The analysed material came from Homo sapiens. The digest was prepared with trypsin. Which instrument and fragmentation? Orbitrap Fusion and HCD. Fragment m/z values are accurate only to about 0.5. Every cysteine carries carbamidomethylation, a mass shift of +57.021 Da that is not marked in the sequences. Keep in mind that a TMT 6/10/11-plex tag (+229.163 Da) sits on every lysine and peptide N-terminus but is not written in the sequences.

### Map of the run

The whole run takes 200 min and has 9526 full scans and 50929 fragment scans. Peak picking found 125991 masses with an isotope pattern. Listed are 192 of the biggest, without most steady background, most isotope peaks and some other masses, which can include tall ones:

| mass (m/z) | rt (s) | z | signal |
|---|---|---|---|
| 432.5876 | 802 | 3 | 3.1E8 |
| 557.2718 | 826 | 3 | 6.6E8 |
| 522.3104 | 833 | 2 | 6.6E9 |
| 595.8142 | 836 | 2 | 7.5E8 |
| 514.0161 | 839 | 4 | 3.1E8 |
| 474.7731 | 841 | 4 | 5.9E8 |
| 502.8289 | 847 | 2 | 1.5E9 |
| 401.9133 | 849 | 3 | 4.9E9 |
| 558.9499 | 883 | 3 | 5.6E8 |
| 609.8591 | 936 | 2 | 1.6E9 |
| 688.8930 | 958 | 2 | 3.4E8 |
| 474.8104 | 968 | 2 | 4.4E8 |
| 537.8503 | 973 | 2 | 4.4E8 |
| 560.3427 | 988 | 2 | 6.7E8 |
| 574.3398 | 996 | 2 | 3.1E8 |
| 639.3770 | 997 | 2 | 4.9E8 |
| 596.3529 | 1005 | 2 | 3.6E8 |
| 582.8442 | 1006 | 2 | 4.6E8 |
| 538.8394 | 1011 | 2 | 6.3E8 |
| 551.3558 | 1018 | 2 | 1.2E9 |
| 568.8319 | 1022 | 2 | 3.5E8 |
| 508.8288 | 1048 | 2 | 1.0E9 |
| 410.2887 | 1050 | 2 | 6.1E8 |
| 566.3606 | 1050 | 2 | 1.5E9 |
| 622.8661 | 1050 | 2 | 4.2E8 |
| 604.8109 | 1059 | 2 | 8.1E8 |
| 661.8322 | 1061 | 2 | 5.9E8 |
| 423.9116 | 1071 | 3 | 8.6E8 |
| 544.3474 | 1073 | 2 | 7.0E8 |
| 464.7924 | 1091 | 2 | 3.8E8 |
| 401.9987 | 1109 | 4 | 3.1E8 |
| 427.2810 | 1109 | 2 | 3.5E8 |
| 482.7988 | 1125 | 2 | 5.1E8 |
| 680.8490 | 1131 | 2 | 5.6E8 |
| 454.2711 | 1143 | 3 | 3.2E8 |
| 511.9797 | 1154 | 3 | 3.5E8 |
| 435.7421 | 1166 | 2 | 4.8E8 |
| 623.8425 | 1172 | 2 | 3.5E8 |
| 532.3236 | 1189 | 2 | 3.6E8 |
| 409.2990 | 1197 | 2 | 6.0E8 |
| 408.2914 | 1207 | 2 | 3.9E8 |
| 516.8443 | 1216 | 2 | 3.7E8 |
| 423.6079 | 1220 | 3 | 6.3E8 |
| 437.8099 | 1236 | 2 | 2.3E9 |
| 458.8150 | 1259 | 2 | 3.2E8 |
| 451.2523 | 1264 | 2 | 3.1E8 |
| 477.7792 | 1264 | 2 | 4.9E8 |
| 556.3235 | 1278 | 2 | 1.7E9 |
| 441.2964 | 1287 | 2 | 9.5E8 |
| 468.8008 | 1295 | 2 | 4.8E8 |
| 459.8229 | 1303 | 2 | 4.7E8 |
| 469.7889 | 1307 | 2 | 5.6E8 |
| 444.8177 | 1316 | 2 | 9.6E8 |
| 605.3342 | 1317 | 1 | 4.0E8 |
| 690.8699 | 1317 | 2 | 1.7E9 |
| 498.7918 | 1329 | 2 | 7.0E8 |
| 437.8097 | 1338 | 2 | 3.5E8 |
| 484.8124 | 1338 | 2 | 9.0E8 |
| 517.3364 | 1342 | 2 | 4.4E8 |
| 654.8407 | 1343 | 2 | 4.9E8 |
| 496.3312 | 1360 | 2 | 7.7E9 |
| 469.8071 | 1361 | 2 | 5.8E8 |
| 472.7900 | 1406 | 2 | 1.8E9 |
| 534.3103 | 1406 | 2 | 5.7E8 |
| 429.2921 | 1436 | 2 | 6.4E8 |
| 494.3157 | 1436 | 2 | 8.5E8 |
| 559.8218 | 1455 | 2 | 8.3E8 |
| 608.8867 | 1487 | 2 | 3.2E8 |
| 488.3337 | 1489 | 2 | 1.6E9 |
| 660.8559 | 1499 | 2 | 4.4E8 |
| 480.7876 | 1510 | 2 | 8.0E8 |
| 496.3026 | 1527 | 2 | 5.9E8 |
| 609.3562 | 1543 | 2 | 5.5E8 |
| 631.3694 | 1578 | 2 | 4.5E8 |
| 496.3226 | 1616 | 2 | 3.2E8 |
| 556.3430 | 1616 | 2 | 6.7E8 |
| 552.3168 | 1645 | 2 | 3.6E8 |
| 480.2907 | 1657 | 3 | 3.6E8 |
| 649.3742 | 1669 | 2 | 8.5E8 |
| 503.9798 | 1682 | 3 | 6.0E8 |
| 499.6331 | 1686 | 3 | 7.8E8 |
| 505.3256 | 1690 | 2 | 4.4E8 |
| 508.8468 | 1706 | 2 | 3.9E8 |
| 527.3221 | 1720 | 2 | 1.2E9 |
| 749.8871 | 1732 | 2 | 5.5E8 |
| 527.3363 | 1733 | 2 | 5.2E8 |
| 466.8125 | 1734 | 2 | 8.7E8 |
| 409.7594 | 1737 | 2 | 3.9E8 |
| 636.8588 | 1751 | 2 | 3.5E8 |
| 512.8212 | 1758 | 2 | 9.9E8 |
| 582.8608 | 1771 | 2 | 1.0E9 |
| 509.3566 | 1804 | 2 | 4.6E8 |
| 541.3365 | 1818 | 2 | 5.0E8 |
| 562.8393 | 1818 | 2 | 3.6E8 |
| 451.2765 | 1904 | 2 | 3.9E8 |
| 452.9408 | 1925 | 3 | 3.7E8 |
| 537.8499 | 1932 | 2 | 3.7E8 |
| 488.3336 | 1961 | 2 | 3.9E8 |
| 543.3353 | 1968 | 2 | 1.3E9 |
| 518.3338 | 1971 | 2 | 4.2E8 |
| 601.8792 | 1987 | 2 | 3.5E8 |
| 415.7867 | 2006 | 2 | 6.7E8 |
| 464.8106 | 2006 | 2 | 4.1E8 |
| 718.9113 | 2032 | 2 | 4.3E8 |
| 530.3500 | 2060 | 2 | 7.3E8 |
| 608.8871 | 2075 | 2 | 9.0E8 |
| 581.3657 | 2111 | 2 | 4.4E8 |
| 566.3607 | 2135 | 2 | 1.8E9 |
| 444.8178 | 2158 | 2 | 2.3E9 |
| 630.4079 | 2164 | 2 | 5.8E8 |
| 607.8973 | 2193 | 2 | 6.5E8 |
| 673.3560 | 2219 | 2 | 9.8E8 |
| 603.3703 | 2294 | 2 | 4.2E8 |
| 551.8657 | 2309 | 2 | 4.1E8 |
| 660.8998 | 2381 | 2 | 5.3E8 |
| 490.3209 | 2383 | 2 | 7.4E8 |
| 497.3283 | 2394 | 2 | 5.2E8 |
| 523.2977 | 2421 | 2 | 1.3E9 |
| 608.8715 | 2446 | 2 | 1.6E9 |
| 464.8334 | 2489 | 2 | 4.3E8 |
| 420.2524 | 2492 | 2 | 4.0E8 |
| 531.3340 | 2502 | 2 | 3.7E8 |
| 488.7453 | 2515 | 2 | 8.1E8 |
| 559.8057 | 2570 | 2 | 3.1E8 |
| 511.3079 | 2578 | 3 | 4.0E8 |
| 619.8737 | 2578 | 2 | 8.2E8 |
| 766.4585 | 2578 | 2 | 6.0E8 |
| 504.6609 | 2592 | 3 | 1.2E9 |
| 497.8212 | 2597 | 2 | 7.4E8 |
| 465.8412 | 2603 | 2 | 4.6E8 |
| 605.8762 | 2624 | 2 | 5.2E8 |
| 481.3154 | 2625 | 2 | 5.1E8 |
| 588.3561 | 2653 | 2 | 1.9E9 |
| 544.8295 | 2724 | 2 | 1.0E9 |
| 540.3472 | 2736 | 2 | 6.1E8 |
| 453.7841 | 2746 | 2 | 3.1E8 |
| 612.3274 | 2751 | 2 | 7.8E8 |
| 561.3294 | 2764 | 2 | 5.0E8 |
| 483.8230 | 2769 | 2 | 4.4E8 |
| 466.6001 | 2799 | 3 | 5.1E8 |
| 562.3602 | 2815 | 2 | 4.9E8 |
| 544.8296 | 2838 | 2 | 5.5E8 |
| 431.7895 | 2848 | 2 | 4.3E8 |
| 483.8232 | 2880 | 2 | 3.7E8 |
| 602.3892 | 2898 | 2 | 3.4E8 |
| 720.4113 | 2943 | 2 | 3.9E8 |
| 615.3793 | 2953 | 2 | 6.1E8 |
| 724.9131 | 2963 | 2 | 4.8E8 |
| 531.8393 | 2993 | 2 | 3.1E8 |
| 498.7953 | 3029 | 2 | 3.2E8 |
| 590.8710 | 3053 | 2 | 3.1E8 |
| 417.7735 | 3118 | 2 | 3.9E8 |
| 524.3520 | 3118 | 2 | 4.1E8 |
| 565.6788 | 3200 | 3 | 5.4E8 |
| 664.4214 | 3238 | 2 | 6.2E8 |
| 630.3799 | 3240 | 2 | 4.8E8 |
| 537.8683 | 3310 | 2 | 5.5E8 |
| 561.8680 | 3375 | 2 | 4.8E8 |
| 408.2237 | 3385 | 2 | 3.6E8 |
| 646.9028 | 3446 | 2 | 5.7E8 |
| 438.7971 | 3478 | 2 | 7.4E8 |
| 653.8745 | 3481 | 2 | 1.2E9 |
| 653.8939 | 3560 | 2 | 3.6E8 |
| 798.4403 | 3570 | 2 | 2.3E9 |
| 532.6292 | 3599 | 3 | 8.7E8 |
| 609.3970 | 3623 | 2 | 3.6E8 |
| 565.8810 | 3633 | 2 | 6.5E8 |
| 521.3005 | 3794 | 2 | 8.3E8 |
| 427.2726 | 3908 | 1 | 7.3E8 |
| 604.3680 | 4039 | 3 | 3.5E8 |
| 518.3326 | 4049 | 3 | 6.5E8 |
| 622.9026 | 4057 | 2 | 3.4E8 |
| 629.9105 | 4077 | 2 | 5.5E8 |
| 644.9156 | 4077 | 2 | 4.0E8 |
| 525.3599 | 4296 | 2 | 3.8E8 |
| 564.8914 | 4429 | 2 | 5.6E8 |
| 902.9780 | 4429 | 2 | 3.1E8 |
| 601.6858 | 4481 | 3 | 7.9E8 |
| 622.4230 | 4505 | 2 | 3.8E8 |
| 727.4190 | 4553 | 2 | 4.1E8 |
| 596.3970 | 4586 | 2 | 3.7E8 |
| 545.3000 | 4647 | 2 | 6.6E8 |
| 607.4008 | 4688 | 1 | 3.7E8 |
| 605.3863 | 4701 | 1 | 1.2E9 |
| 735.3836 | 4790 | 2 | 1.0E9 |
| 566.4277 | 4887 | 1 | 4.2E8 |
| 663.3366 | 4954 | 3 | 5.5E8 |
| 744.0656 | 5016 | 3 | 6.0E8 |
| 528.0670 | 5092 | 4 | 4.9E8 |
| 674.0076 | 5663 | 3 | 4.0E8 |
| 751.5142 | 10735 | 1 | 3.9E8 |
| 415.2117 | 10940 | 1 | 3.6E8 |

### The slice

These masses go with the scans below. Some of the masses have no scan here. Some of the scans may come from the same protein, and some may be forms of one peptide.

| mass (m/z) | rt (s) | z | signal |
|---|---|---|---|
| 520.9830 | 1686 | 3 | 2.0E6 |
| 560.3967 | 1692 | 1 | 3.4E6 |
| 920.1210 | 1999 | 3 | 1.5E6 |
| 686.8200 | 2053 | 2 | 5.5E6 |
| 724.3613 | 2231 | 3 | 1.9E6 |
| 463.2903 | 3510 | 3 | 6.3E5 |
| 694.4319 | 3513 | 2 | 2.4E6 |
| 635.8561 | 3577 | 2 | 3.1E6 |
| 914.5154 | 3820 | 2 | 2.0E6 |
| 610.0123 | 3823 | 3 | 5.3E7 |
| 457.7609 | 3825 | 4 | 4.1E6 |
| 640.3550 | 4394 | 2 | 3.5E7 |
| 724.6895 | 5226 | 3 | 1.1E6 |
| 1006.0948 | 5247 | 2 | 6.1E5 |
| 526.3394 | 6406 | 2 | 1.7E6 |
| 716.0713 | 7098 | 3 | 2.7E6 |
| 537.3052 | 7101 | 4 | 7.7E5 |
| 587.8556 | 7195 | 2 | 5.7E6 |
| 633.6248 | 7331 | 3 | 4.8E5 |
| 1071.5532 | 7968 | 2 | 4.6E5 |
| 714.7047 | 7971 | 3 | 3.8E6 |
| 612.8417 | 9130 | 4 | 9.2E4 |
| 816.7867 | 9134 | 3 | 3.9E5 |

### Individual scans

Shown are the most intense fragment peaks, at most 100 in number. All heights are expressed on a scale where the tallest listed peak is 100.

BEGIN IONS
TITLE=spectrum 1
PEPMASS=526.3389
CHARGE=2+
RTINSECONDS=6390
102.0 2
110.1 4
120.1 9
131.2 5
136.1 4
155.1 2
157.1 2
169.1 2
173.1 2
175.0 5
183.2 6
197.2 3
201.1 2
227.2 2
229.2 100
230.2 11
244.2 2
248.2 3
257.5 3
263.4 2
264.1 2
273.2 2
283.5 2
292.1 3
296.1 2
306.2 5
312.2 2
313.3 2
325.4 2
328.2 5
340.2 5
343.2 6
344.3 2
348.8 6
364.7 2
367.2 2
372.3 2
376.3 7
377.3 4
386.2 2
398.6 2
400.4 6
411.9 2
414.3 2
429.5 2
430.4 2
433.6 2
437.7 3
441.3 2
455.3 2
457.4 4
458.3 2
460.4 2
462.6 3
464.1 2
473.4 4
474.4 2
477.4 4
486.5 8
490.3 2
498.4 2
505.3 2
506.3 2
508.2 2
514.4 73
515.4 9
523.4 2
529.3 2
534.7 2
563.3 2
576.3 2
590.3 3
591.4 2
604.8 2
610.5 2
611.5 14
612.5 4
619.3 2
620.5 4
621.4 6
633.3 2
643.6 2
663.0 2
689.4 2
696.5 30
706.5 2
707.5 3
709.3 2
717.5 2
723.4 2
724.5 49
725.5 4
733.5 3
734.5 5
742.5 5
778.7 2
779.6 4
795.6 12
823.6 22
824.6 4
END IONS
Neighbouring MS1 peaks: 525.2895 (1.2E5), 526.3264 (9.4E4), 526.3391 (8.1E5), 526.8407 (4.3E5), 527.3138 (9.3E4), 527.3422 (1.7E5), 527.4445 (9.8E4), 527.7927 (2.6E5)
Interpretation: LGNPIVPL
Posterior probability: 98%
Not ruled out: none found
Ion assignments:
m/z 229.2: y2
m/z 328.2: y3
m/z 343.2: b1
m/z 372.3: a2
m/z 400.4: b2
m/z 514.4: b3
m/z 515.4: b3 isotope
m/z 611.5: b4
m/z 612.5: b4 isotope
m/z 696.5: a5
m/z 707.5: b5-NH3
m/z 724.5: b5
m/z 725.5: b5 isotope
m/z 795.6: a6
m/z 823.6: b6
m/z 824.6: b6 isotope

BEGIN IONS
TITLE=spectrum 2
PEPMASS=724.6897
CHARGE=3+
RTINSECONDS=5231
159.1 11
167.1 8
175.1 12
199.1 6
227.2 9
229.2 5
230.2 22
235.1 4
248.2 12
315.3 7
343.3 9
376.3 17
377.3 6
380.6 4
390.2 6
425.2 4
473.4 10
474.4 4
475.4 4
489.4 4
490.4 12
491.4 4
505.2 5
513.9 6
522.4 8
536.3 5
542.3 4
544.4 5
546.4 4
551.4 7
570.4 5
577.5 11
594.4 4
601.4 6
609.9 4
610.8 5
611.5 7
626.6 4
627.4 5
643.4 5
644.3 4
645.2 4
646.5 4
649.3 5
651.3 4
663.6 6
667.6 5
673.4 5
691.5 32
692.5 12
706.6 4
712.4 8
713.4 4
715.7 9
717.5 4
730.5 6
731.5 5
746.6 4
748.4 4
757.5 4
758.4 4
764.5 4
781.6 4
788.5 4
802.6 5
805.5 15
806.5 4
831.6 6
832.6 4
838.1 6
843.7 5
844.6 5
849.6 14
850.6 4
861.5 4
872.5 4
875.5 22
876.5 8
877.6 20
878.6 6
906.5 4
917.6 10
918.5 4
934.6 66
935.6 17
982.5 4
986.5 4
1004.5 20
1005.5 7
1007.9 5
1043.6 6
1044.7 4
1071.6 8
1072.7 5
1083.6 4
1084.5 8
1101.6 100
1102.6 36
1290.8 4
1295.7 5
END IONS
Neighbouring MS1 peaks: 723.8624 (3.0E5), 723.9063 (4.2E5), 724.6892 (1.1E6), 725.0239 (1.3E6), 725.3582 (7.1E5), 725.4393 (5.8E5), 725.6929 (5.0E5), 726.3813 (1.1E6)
Interpretation: IFSNWGHPEYTCLYR
Posterior probability: 99%
Not ruled out: none found
Ion assignments:
m/z 159.1: immonium W
m/z 175.1: y1
m/z 315.3: a1
m/z 343.3: b1
m/z 490.4: b2
m/z 491.4: b2 isotope
m/z 536.3: b7(2+)
m/z 551.4: y8(2+)
m/z 577.5: b3
m/z 691.5: b4
m/z 692.5: b4 isotope
m/z 712.4: y5
m/z 713.4: y5 isotope
m/z 781.6: b11(2+)
m/z 849.6: a5
m/z 861.5: b12(2+)
m/z 875.5: y6
m/z 876.5: y6 isotope
m/z 877.6: b5
m/z 878.6: b5 isotope
m/z 917.6: b6-NH3
m/z 918.5: b6-NH3 isotope
m/z 934.6: b6
m/z 935.6: b6 isotope
m/z 1004.5: y7
m/z 1005.5: y7 isotope
m/z 1071.6: b7
m/z 1072.7: b7 isotope
m/z 1101.6: y8
m/z 1102.6: y8 isotope
m/z 1295.7: y10

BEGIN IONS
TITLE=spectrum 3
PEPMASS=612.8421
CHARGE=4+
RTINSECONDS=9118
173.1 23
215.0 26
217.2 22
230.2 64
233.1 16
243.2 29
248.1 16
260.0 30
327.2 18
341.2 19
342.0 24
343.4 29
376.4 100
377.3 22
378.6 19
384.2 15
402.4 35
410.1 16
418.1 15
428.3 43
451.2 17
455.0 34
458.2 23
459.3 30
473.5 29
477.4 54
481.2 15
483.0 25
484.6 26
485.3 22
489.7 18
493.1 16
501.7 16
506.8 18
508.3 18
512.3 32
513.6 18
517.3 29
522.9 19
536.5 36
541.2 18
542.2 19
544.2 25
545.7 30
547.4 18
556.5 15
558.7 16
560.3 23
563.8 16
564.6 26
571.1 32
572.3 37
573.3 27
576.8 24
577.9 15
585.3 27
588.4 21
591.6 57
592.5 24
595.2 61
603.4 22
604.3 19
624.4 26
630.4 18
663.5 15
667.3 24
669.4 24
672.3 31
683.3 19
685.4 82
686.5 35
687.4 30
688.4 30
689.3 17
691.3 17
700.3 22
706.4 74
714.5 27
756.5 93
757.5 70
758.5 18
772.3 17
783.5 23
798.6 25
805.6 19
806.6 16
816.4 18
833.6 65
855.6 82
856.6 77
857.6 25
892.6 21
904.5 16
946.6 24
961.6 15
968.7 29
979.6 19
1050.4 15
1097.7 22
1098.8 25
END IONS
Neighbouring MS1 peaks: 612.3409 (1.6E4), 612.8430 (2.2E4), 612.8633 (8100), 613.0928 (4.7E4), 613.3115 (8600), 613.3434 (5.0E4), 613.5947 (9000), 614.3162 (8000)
Interpretation: NLDLAVLELMQSSVDNTK
Posterior probability: 99%
Not ruled out: none found
Ion assignments:
m/z 376.4: y1
m/z 377.3: y1 isotope
m/z 477.4: y2
m/z 572.3: b3
m/z 591.6: y3
m/z 592.5: y3 isotope
m/z 685.4: b4
m/z 686.5: b4 isotope
m/z 688.4: y4-H2O
m/z 689.3: y4-H2O isotope
m/z 706.4: y4
m/z 756.5: b5
m/z 805.6: y5
m/z 855.6: b6
m/z 892.6: y6
m/z 968.7: b7
m/z 979.6: y7
m/z 1097.7: b8

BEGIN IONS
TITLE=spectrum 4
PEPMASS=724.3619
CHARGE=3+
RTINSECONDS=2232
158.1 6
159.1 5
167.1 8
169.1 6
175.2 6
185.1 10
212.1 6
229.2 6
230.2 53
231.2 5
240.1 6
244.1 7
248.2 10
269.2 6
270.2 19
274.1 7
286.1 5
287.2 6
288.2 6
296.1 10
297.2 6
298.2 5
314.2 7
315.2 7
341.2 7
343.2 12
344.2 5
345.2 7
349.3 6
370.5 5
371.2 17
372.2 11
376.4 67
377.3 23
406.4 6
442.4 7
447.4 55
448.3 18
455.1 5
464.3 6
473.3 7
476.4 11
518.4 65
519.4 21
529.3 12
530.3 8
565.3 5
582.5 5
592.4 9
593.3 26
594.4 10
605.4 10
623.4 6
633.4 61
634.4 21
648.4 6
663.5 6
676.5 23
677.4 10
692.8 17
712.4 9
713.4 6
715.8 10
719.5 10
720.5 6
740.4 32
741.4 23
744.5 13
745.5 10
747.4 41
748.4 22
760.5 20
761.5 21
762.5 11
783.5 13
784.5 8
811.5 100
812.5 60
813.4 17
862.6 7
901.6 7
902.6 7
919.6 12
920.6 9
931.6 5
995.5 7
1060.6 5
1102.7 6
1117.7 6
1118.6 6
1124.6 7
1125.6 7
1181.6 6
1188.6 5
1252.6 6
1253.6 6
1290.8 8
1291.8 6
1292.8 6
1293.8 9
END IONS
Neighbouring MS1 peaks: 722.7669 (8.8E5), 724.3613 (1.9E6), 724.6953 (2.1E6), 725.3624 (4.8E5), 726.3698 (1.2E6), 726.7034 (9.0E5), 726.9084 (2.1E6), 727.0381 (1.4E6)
Interpretation: SM[Oxidation]EFAPSEGAGTQDAAK
Posterior probability: 99%
Not ruled out: none found
Ion assignments:
m/z 376.4: y1
m/z 377.3: y1 isotope
m/z 447.4: y2
m/z 448.3: y2 isotope
m/z 464.3: b2
m/z 518.4: y3
m/z 519.4: y3 isotope
m/z 565.3: a3
m/z 593.3: b3
m/z 594.4: b3 isotope
m/z 633.4: y4
m/z 634.4: y4 isotope
m/z 712.4: a4
m/z 740.4: b4
m/z 744.5: y5-NH3
m/z 761.5: y5
m/z 762.5: y5 isotope
m/z 783.5: a5
m/z 811.5: b5
m/z 812.5: b5 isotope
m/z 862.6: y6
m/z 901.6: y7-H2O
m/z 919.6: y7
m/z 920.6: y7 isotope
m/z 995.5: b7
m/z 1124.6: b8
m/z 1181.6: b9
m/z 1252.6: b10
m/z 1253.6: b10 isotope

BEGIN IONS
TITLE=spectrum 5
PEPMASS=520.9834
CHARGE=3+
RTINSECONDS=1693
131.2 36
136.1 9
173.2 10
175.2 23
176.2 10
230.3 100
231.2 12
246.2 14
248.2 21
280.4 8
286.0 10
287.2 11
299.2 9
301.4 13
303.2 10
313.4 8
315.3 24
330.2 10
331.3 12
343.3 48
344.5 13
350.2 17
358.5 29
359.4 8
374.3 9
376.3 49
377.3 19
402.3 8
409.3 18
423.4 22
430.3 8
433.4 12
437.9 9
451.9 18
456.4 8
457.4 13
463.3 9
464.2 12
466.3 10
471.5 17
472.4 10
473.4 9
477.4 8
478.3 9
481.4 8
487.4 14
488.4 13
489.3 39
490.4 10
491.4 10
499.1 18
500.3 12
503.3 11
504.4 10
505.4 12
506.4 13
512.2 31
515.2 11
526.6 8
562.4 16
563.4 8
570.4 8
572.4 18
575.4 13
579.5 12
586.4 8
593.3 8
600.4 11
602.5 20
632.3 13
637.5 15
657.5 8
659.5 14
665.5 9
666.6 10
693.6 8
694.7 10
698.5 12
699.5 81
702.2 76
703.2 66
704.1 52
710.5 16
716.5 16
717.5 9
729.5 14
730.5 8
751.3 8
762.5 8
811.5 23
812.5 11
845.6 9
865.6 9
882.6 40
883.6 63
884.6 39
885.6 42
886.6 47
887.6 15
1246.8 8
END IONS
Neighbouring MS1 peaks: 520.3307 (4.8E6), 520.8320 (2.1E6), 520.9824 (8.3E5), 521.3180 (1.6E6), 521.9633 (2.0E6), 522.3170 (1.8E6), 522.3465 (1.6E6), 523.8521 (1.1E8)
Interpretation: KEEGPWK
Posterior probability: 99%
Not ruled out: none found
Ion assignments:
m/z 376.3: y1
m/z 423.4: y5(2+) or b3(2+)
m/z 451.9: b4(2+)
m/z 515.2: precursor-H2O(3+)
m/z 562.4: y2
m/z 593.3: b6(2+)
m/z 659.5: y3
m/z 698.5: b2-H2O
m/z 699.5: b2-NH3 or y4-NH3
m/z 716.5: b2 or y4
m/z 845.6: b3 or y5

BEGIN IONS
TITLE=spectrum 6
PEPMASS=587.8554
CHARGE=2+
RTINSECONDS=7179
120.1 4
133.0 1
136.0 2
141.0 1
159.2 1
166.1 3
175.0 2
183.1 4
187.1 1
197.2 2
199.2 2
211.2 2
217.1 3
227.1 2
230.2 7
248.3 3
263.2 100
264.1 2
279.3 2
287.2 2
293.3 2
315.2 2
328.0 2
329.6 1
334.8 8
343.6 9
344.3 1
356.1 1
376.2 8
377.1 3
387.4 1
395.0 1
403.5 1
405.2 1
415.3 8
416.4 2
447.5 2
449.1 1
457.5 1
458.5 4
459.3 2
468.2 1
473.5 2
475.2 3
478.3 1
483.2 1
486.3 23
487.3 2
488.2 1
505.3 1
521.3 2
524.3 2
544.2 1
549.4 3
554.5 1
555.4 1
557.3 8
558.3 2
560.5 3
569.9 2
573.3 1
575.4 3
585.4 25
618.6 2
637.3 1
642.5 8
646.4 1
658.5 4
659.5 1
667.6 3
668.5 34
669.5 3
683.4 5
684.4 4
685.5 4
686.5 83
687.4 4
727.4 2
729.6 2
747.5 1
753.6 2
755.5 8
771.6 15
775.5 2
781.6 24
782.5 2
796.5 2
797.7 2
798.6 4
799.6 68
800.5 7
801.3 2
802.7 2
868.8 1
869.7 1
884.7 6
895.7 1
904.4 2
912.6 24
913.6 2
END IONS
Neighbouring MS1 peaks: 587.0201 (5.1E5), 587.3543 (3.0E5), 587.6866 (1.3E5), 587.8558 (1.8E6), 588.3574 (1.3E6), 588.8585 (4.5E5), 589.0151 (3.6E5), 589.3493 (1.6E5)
Interpretation: GQAVTLLPF
Posterior probability: 99%
Not ruled out: none found
Ion assignments:
m/z 120.1: immonium F
m/z 166.1: y1
m/z 263.2: y2
m/z 376.2: y3
m/z 377.1: y3 isotope
m/z 415.3: b2
m/z 416.4: b2 isotope
m/z 458.5: a3
m/z 486.3: b3
m/z 487.3: b3 isotope
m/z 585.4: b4
m/z 668.5: b5-H2O
m/z 686.5: b5
m/z 687.4: b5 isotope
m/z 771.6: a6
m/z 781.6: b6-H2O
m/z 799.6: b6
m/z 800.5: b6 isotope
m/z 912.6: b7
m/z 913.6: b7 isotope

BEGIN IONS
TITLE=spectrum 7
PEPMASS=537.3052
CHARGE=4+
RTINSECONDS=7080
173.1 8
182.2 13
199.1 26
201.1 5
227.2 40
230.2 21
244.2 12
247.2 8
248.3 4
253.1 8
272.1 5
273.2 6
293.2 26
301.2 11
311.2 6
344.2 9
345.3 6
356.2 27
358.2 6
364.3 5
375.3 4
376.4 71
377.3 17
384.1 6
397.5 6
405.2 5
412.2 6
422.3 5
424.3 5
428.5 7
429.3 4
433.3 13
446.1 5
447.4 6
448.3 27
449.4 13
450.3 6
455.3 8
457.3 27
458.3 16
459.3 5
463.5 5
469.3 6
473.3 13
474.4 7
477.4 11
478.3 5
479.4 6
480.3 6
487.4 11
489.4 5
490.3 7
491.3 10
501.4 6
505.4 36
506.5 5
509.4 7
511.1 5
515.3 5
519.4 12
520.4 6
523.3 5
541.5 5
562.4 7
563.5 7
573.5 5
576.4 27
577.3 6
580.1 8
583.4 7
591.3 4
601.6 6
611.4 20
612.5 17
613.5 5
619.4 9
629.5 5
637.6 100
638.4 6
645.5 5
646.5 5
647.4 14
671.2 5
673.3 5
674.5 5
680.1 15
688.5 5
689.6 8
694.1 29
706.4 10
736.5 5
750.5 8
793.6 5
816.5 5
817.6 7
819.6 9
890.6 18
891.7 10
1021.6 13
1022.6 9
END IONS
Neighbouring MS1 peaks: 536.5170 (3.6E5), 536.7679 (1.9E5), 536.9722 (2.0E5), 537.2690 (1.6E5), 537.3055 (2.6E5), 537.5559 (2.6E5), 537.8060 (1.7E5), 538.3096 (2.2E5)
Interpretation: FLESIAMHDIIAAEK
Posterior probability: 99%
Not ruled out: none found
Ion assignments:
m/z 376.4: y1
m/z 487.4: y2-H2O
m/z 490.3: b2
m/z 505.4: y2
m/z 506.5: y2 isotope
m/z 563.5: y8(2+)
m/z 576.4: y3
m/z 577.3: y3 isotope
m/z 619.4: b3
m/z 637.6: b9(2+)
m/z 647.4: y4
m/z 688.5: b4-H2O
m/z 694.1: b10(2+)
m/z 706.4: b4
m/z 750.5: b11(2+)
m/z 819.6: b5
m/z 890.6: b6
m/z 891.7: b6 isotope
m/z 1021.6: b7
m/z 1022.6: b7 isotope

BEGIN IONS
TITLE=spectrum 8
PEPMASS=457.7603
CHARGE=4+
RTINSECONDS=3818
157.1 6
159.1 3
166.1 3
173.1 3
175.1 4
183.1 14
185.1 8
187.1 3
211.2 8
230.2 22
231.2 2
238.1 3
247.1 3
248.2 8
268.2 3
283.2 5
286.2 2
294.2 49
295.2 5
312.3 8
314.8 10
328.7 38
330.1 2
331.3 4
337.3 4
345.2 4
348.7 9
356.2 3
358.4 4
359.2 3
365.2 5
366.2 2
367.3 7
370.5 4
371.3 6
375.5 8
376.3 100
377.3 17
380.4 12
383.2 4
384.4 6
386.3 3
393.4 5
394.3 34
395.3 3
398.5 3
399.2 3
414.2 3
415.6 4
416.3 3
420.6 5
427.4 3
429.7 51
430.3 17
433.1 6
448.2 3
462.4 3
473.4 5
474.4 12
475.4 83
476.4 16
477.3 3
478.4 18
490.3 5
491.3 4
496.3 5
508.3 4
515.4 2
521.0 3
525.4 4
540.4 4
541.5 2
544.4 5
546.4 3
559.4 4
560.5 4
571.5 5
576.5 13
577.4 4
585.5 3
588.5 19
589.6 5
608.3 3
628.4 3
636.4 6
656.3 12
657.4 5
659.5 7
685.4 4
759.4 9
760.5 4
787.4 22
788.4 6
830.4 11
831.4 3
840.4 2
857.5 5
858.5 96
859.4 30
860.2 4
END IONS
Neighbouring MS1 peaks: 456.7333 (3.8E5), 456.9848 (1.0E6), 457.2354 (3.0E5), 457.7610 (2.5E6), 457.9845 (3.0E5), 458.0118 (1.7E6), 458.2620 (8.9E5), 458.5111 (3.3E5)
Interpretation: HECMAPLTALVK
Posterior probability: 99%
Not ruled out: none found
Ion assignments:
m/z 328.7: b3(2+)
m/z 367.3: b1
m/z 376.3: y1
m/z 377.3: y1 isotope
m/z 394.3: b4(2+)
m/z 429.7: b5(2+)
m/z 475.4: y2
m/z 476.4: y2 isotope
m/z 478.4: b6(2+) or b2-H2O
m/z 496.3: b2
m/z 576.5: b8-H2O(2+)
m/z 588.5: y3
m/z 589.6: y3 isotope
m/z 656.3: b3
m/z 657.4: b3 isotope
m/z 659.5: y4
m/z 759.4: a4
m/z 787.4: b4
m/z 788.4: b4 isotope
m/z 830.4: a5
m/z 858.5: b5
m/z 859.4: b5 isotope

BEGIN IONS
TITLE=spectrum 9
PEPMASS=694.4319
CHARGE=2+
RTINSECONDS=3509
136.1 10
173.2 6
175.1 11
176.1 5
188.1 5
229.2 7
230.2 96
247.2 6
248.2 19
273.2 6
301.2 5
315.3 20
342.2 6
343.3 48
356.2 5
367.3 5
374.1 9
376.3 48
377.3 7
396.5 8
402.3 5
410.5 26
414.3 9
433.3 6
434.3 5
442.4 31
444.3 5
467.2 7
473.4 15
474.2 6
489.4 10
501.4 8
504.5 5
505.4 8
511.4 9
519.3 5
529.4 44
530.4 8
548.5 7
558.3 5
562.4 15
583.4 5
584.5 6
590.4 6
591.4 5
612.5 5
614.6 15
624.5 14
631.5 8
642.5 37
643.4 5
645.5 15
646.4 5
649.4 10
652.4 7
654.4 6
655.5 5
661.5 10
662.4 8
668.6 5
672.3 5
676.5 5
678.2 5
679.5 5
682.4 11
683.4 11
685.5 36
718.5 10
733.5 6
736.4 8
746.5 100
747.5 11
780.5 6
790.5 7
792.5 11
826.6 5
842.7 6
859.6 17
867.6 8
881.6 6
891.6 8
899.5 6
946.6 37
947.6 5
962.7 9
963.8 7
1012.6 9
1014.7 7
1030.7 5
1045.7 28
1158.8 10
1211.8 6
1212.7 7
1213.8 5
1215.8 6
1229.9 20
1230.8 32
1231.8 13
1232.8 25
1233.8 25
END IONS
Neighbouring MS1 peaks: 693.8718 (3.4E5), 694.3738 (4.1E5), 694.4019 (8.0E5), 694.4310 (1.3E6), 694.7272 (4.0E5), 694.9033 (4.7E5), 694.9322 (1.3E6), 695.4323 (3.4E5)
Interpretation: LVSLPSGEK
Posterior probability: 99%
Not ruled out: none found
Ion assignments:
m/z 315.3: a1
m/z 343.3: b1
m/z 376.3: y1
m/z 377.3: y1 isotope
m/z 414.3: a2
m/z 442.4: b2
m/z 501.4: a3
m/z 505.4: y2
m/z 511.4: b3-H2O
m/z 529.4: b3
m/z 530.4: b3 isotope
m/z 562.4: y3
m/z 624.5: b4-H2O
m/z 631.5: y4-H2O
m/z 642.5: b4
m/z 643.4: b4 isotope
m/z 649.4: y4
m/z 685.5: precursor-H2O(2+)
m/z 746.5: y5
m/z 747.5: y5 isotope
m/z 826.6: b6
m/z 859.6: y6
m/z 946.6: y7
m/z 947.6: y7 isotope
m/z 1012.6: b8
m/z 1045.7: y8

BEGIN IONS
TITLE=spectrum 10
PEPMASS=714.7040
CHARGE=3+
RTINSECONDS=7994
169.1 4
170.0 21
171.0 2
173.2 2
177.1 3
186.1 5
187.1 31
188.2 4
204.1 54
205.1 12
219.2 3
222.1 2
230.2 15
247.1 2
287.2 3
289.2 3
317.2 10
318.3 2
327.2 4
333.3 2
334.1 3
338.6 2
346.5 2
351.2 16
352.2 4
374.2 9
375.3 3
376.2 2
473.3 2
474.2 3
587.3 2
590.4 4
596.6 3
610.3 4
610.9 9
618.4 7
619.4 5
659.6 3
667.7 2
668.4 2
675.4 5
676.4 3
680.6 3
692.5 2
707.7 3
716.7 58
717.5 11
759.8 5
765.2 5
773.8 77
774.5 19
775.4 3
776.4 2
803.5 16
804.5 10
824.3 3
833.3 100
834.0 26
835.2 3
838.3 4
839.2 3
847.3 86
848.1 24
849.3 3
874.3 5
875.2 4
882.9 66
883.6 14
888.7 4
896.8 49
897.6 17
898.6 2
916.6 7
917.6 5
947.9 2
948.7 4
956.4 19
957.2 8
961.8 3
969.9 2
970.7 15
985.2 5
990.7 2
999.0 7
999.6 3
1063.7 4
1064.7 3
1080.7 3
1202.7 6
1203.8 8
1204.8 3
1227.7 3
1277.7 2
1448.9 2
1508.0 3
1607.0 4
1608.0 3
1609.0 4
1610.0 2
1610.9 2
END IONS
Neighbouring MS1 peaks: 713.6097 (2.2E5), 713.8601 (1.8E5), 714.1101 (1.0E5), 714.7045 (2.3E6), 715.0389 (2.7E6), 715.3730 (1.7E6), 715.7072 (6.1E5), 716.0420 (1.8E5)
Interpretation: SGPFGQIFRPDNFVFGQ
Posterior probability: 99%
Not ruled out: none found
Ion assignments:
m/z 186.1: y2-H2O
m/z 204.1: y2
m/z 289.2: a1
m/z 317.2: b1
m/z 334.1: y3-NH3
m/z 351.2: y3
m/z 352.2: y3 isotope
m/z 374.2: b2
m/z 375.3: b2 isotope
m/z 618.4: b4
m/z 675.4: b5
m/z 676.4: b5 isotope
m/z 716.7: b11(2+)
m/z 773.8: b12(2+)
m/z 803.5: b6
m/z 804.5: b6 isotope
m/z 847.3: b13(2+)
m/z 896.8: b14(2+)
m/z 916.6: b7
m/z 917.6: b7 isotope
m/z 1063.7: b8
m/z 1064.7: b8 isotope

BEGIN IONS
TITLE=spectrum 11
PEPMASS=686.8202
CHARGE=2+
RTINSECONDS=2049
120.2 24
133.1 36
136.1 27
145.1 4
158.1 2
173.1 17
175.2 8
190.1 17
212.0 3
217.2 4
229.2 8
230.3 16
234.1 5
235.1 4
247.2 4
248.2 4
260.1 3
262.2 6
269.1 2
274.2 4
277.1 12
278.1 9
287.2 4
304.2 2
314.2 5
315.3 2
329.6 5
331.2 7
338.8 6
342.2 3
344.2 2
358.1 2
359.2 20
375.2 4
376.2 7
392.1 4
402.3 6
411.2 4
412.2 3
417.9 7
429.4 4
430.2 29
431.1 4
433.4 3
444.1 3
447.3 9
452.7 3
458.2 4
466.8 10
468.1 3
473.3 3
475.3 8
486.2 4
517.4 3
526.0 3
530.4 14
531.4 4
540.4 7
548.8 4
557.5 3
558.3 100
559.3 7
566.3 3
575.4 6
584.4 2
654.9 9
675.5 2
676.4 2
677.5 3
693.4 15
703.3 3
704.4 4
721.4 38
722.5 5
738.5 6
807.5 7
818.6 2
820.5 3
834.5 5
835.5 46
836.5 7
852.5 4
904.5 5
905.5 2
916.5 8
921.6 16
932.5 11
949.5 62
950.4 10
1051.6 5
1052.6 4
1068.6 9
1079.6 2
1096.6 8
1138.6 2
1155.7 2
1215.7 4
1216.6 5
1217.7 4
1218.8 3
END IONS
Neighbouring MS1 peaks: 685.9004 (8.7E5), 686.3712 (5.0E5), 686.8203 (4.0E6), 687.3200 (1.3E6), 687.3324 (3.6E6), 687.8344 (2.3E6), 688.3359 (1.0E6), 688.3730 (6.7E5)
Interpretation: EAQYNNFSGN
Posterior probability: 99%
Not ruled out: none found
Ion assignments:
m/z 120.2: immonium F
m/z 133.1: y1
m/z 136.1: immonium Y
m/z 173.1: y2-NH3
m/z 190.1: y2
m/z 277.1: y3
m/z 331.2: a1
m/z 359.2: b1
m/z 402.3: a2
m/z 430.2: b2
m/z 431.1: b2 isotope
m/z 530.4: a3
m/z 558.3: b3
m/z 559.3: b3 isotope
m/z 693.4: a4
m/z 703.3: b4-H2O
m/z 704.4: b4-NH3
m/z 721.4: b4
m/z 722.5: b4 isotope
m/z 807.5: a5
m/z 835.5: b5
m/z 836.5: b5 isotope
m/z 921.6: a6
m/z 932.5: b6-NH3
m/z 949.5: b6
m/z 950.4: b6 isotope
m/z 1068.6: a7
m/z 1079.6: b7-NH3
m/z 1096.6: b7

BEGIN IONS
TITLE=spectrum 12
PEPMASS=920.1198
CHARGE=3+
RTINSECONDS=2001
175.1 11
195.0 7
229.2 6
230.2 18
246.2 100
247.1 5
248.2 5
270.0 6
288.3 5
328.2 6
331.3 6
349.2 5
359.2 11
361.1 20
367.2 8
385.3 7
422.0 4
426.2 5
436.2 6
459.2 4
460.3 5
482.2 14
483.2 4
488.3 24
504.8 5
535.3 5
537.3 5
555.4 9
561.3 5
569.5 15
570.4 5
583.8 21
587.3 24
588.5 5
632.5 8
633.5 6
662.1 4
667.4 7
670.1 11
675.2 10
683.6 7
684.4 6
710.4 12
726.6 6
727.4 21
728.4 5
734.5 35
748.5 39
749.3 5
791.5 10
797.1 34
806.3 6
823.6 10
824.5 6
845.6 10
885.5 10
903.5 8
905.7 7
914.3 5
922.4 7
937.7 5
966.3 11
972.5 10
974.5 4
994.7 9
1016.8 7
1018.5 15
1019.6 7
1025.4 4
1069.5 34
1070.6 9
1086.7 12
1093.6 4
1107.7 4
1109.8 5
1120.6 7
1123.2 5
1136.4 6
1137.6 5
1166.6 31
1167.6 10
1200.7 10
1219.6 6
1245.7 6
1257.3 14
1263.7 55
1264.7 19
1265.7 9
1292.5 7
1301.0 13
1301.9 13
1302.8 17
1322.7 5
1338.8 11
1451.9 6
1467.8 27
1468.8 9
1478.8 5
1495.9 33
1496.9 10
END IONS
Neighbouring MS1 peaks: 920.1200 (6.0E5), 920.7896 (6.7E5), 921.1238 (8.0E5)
Interpretation: EEVPRPAEQTEPPPSGTPGPDDAR
Posterior probability: 99%
Not ruled out: none found
Ion assignments:
m/z 175.1: y1
m/z 229.2: y2-NH3
m/z 246.2: y2
m/z 331.3: a1
m/z 359.2: b1
m/z 361.1: y3
m/z 460.3: a2
m/z 488.3: b2
m/z 504.8: b7(2+)
m/z 535.3: y11(2+)
m/z 555.4: y5-H2O
m/z 569.5: b8(2+)
m/z 583.8: y12(2+)
m/z 587.3: b3
m/z 588.5: b3 isotope
m/z 632.5: y13(2+)
m/z 684.4: b4
m/z 710.4: y7-NH3
m/z 727.4: y7
m/z 728.4: y7 isotope
m/z 748.5: b11(2+)
m/z 797.1: b12(2+)
m/z 823.6: b5-NH3
m/z 824.5: b5-NH3 isotope
m/z 845.6: b13(2+)
m/z 885.5: y9
m/z 966.3: b16(2+)
m/z 972.5: y10
m/z 1016.8: b17(2+)
m/z 1069.5: y11
m/z 1070.6: y11 isotope
m/z 1086.7: y21(2+)
m/z 1093.6: b19(2+)
m/z 1120.6: b8-NH3
m/z 1136.4: y22(2+)
m/z 1166.6: y12
m/z 1167.6: y12 isotope
m/z 1200.7: y23(2+)
m/z 1245.7: y13-H2O
m/z 1257.3: b22(2+)
m/z 1263.7: y13
m/z 1264.7: y13 isotope
m/z 1338.8: a10
m/z 1467.8: a11
m/z 1478.8: b11-NH3
m/z 1495.9: b11
m/z 1496.9: b11 isotope

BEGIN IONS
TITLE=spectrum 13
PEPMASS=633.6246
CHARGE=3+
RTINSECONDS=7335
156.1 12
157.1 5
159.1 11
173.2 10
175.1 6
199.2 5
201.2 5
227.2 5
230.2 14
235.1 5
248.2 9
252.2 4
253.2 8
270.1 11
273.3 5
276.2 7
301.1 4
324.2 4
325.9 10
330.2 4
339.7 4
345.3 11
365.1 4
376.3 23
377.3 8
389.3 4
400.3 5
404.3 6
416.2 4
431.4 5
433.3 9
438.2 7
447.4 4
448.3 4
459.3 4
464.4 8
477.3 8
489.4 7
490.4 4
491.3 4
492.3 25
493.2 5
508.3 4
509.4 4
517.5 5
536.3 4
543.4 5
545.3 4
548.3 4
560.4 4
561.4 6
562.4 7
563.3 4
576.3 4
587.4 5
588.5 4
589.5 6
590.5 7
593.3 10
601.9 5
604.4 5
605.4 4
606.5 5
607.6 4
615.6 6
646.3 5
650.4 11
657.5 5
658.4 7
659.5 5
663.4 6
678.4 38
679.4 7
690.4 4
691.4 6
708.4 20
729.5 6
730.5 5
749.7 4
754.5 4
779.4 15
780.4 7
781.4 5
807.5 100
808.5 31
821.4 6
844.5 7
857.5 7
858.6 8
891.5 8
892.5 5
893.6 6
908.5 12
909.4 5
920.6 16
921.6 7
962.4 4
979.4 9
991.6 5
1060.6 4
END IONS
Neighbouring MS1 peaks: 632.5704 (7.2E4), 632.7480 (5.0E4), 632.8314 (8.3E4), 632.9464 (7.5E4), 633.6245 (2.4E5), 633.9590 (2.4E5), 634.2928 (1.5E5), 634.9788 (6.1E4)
Interpretation: DFWELASLDCYNH
Posterior probability: 99%
Not ruled out: none found
Ion assignments:
m/z 156.1: y1
m/z 159.1: immonium W
m/z 173.2: b1(2+)
m/z 252.2: y2-H2O
m/z 253.2: y2-NH3
m/z 270.1: y2
m/z 345.3: b1
m/z 416.2: y3-NH3
m/z 433.3: y3
m/z 464.4: a2
m/z 492.3: b2
m/z 493.2: b2 isotope
m/z 593.3: y4
m/z 650.4: a3
m/z 678.4: b3
m/z 679.4: b3 isotope
m/z 708.4: y5
m/z 779.4: a4
m/z 807.5: b4
m/z 808.5: b4 isotope
m/z 821.4: y6
m/z 908.5: y7
m/z 909.4: y7 isotope
m/z 920.6: b5
m/z 921.6: b5 isotope
m/z 979.4: y8
m/z 991.6: b6

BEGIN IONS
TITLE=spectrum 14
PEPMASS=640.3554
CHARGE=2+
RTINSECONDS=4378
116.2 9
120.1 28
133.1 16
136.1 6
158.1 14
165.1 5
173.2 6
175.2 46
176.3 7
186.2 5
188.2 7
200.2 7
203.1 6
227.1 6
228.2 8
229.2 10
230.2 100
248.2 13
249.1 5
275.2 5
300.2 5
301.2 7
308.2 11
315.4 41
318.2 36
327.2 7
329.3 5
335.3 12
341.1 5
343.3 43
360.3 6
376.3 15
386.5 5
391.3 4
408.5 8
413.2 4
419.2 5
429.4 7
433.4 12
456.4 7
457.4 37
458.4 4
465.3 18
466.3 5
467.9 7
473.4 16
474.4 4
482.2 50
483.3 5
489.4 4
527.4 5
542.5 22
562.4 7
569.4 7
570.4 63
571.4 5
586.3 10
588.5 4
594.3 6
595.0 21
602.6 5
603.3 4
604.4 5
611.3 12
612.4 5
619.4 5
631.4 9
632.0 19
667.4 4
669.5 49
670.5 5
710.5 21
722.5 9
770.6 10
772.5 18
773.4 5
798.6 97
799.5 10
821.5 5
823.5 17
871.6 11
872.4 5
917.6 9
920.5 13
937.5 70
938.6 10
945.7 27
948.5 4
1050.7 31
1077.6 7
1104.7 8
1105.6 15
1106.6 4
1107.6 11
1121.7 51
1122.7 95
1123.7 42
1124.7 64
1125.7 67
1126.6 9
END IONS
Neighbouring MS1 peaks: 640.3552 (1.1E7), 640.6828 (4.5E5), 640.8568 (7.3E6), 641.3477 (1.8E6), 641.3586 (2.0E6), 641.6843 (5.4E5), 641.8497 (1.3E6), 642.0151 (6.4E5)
Interpretation: INLVEFCR
Posterior probability: 99%
Not ruled out: none found
Ion assignments:
m/z 120.1: immonium F
m/z 158.1: y1-NH3
m/z 175.2: y1
m/z 315.4: a1
m/z 318.2: y2-NH3
m/z 335.3: y2
m/z 343.3: b1
m/z 429.4: a2
m/z 457.4: b2
m/z 458.4: b2 isotope
m/z 465.3: y3-NH3
m/z 466.3: y3-NH3 isotope
m/z 482.2: y3
m/z 483.3: y3 isotope
m/z 542.5: a3
m/z 570.4: b3
m/z 571.4: b3 isotope
m/z 594.3: y4-NH3
m/z 611.3: y4
m/z 612.4: y4 isotope
m/z 631.4: precursor-H2O(2+)
m/z 669.5: b4
m/z 670.5: b4 isotope
m/z 710.5: y5
m/z 770.6: a5
m/z 798.6: b5
m/z 799.5: b5 isotope
m/z 823.5: y6
m/z 917.6: a6
m/z 920.5: y7-NH3
m/z 937.5: y7
m/z 938.6: y7 isotope
m/z 945.7: b6
m/z 1077.6: a7
m/z 1105.6: b7
m/z 1106.6: b7 isotope

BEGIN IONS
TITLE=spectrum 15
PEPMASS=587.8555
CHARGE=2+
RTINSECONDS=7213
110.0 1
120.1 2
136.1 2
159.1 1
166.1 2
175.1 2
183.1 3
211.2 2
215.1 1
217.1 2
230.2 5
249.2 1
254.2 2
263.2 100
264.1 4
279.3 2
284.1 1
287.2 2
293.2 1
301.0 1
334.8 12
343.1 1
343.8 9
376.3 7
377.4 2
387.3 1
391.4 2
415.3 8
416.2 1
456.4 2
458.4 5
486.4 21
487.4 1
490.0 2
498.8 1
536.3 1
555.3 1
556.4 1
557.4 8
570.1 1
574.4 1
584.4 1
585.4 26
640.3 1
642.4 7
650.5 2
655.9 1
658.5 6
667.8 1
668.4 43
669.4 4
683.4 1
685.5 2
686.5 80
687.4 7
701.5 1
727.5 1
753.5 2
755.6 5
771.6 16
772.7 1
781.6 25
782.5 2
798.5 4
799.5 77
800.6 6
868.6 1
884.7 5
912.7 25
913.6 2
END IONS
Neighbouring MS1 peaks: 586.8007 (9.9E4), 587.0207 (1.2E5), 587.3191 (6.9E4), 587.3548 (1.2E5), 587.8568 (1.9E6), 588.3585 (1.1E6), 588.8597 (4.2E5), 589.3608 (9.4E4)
The same precursor as scan 6. The peaks in common include scan 6's b2, b3, b4, b5, b6, b7, y2 and y3.
Interpretation: GQAVTLLPF
Posterior probability: 99%
Not ruled out: none found
Ion assignments:
m/z 120.1: immonium F
m/z 263.2: y2
m/z 376.3: y3
m/z 377.4: y3 isotope
m/z 415.3: b2
m/z 416.2: b2 isotope
m/z 458.4: a3
m/z 486.4: b3
m/z 487.4: b3 isotope
m/z 557.4: a4
m/z 585.4: b4
m/z 658.5: a5
m/z 668.4: b5-H2O
m/z 686.5: b5
m/z 687.4: b5 isotope
m/z 771.6: a6
m/z 781.6: b6-H2O
m/z 799.5: b6
m/z 800.6: b6 isotope
m/z 884.7: a7
m/z 912.7: b7
m/z 913.6: b7 isotope

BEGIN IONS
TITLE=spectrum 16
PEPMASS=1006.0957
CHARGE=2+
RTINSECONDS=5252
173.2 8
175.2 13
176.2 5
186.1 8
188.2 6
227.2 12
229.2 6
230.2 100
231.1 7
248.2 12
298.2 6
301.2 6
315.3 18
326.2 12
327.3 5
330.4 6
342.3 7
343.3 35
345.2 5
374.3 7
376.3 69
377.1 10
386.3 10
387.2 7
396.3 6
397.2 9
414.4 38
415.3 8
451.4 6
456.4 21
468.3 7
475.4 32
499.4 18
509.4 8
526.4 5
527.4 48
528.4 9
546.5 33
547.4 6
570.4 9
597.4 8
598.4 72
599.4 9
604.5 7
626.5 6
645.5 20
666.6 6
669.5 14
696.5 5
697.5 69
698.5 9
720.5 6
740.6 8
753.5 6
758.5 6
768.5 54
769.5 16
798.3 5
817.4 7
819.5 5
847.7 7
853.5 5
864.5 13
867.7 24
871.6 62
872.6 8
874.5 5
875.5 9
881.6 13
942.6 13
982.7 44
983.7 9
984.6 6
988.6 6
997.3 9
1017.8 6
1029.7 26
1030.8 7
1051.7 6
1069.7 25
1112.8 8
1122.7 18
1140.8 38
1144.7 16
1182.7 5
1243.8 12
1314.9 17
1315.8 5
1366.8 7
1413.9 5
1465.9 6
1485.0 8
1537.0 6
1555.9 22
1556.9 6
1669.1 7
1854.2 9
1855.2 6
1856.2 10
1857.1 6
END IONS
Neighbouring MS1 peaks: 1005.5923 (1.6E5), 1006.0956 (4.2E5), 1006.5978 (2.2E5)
Interpretation: PSLAVAVDSAPEVAVK
Posterior probability: 99%
Not ruled out: none found
Ion assignments:
m/z 376.3: y1
m/z 377.1: y1 isotope
m/z 386.3: a2
m/z 396.3: b2-H2O
m/z 414.4: b2
m/z 415.3: b2 isotope
m/z 475.4: y2
m/z 499.4: a3
m/z 509.4: b3-H2O
m/z 527.4: b3
m/z 528.4: b3 isotope
m/z 546.5: y3
m/z 547.4: y3 isotope
m/z 570.4: a4
m/z 598.4: b4
m/z 599.4: b4 isotope
m/z 645.5: y4
m/z 669.5: a5
m/z 697.5: b5
m/z 698.5: b5 isotope
m/z 740.6: a6
m/z 768.5: b6
m/z 769.5: b6 isotope
m/z 853.5: y6-H2O
m/z 867.7: b7
m/z 871.6: y6
m/z 872.6: y6 isotope
m/z 942.6: y7
m/z 982.7: b8
m/z 983.7: b8 isotope
m/z 997.3: precursor-H2O(2+)
m/z 1029.7: y8
m/z 1030.8: y8 isotope
m/z 1051.7: b9-H2O
m/z 1069.7: b9
m/z 1112.8: a10
m/z 1122.7: b10-H2O
m/z 1140.8: b10
m/z 1144.7: y9
m/z 1243.8: y10
m/z 1314.9: y11
m/z 1315.8: y11 isotope
m/z 1366.8: b12
m/z 1413.9: y12
m/z 1465.9: b13
m/z 1485.0: y13
m/z 1537.0: b14

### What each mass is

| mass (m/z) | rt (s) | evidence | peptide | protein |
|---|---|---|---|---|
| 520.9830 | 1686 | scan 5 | KEEGPWK | MTIF2 |
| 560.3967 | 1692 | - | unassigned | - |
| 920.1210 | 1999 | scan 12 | EEVPRPAEQTEPPPSGTPGPDDAR | CUX1 |
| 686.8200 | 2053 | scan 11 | EAQYNNFSGN | SCAMP4 |
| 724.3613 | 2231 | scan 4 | SM[Oxidation]EFAPSEGAGTQDAAK | CUX1 |
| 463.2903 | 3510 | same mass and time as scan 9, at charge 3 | LVSLPSGEK | MTIF2 |
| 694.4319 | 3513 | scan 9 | LVSLPSGEK | MTIF2 |
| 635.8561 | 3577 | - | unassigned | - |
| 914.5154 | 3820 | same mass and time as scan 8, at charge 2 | HECMAPLTALVK | PRKDC |
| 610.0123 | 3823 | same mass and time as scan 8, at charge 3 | HECMAPLTALVK | PRKDC |
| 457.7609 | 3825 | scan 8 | HECMAPLTALVK | PRKDC |
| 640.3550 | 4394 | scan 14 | INLVEFCR | PRKDC |
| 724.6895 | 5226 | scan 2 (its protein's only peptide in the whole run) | IFSNWGHPEYTCLYR | SUN1 (rests on one peptide) |
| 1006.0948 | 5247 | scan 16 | PSLAVAVDSAPEVAVK | CDC40 |
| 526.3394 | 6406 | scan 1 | LGNPIVPL | PRKDC |
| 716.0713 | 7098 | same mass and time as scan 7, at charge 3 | FLESIAMHDIIAAEK | PRKDC |
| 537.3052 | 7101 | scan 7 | FLESIAMHDIIAAEK | PRKDC |
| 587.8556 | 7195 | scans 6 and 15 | GQAVTLLPF | PRKDC |
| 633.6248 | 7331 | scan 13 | DFWELASLDCYNH | PRKDC |
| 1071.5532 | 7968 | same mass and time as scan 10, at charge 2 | SGPFGQIFRPDNFVFGQ | TUBB4B (or a close relative) |
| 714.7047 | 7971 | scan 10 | SGPFGQIFRPDNFVFGQ | TUBB4B (or a close relative) |
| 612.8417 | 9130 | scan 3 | NLDLAVLELMQSSVDNTK | PRKDC |
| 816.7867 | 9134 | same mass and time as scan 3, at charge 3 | NLDLAVLELMQSSVDNTK | PRKDC |

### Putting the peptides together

- Scans 1, 3, 6, 7, 8, 13, 14 and 15: 7 peptides of DNA-dependent protein kinase catalytic subunit (PRKDC, P78527). These scans cover residues 624-631, 1297-1311, 1574-1591, 1690-1698, 2091-2102, 2133-2140 and 2992-3004 of its 4128 residues.
- Scans 4 and 12: 2 peptides of Homeobox protein cut-like 1 (CUX1, P39880). These scans cover residues 363-379 and 1364-1387 of its 1505 residues.
- Scans 5 and 9: 2 peptides of Translation initiation factor IF-2, mitochondrial (MTIF2, P46199). These scans cover residues 73-79 and 221-229 of its 727 residues.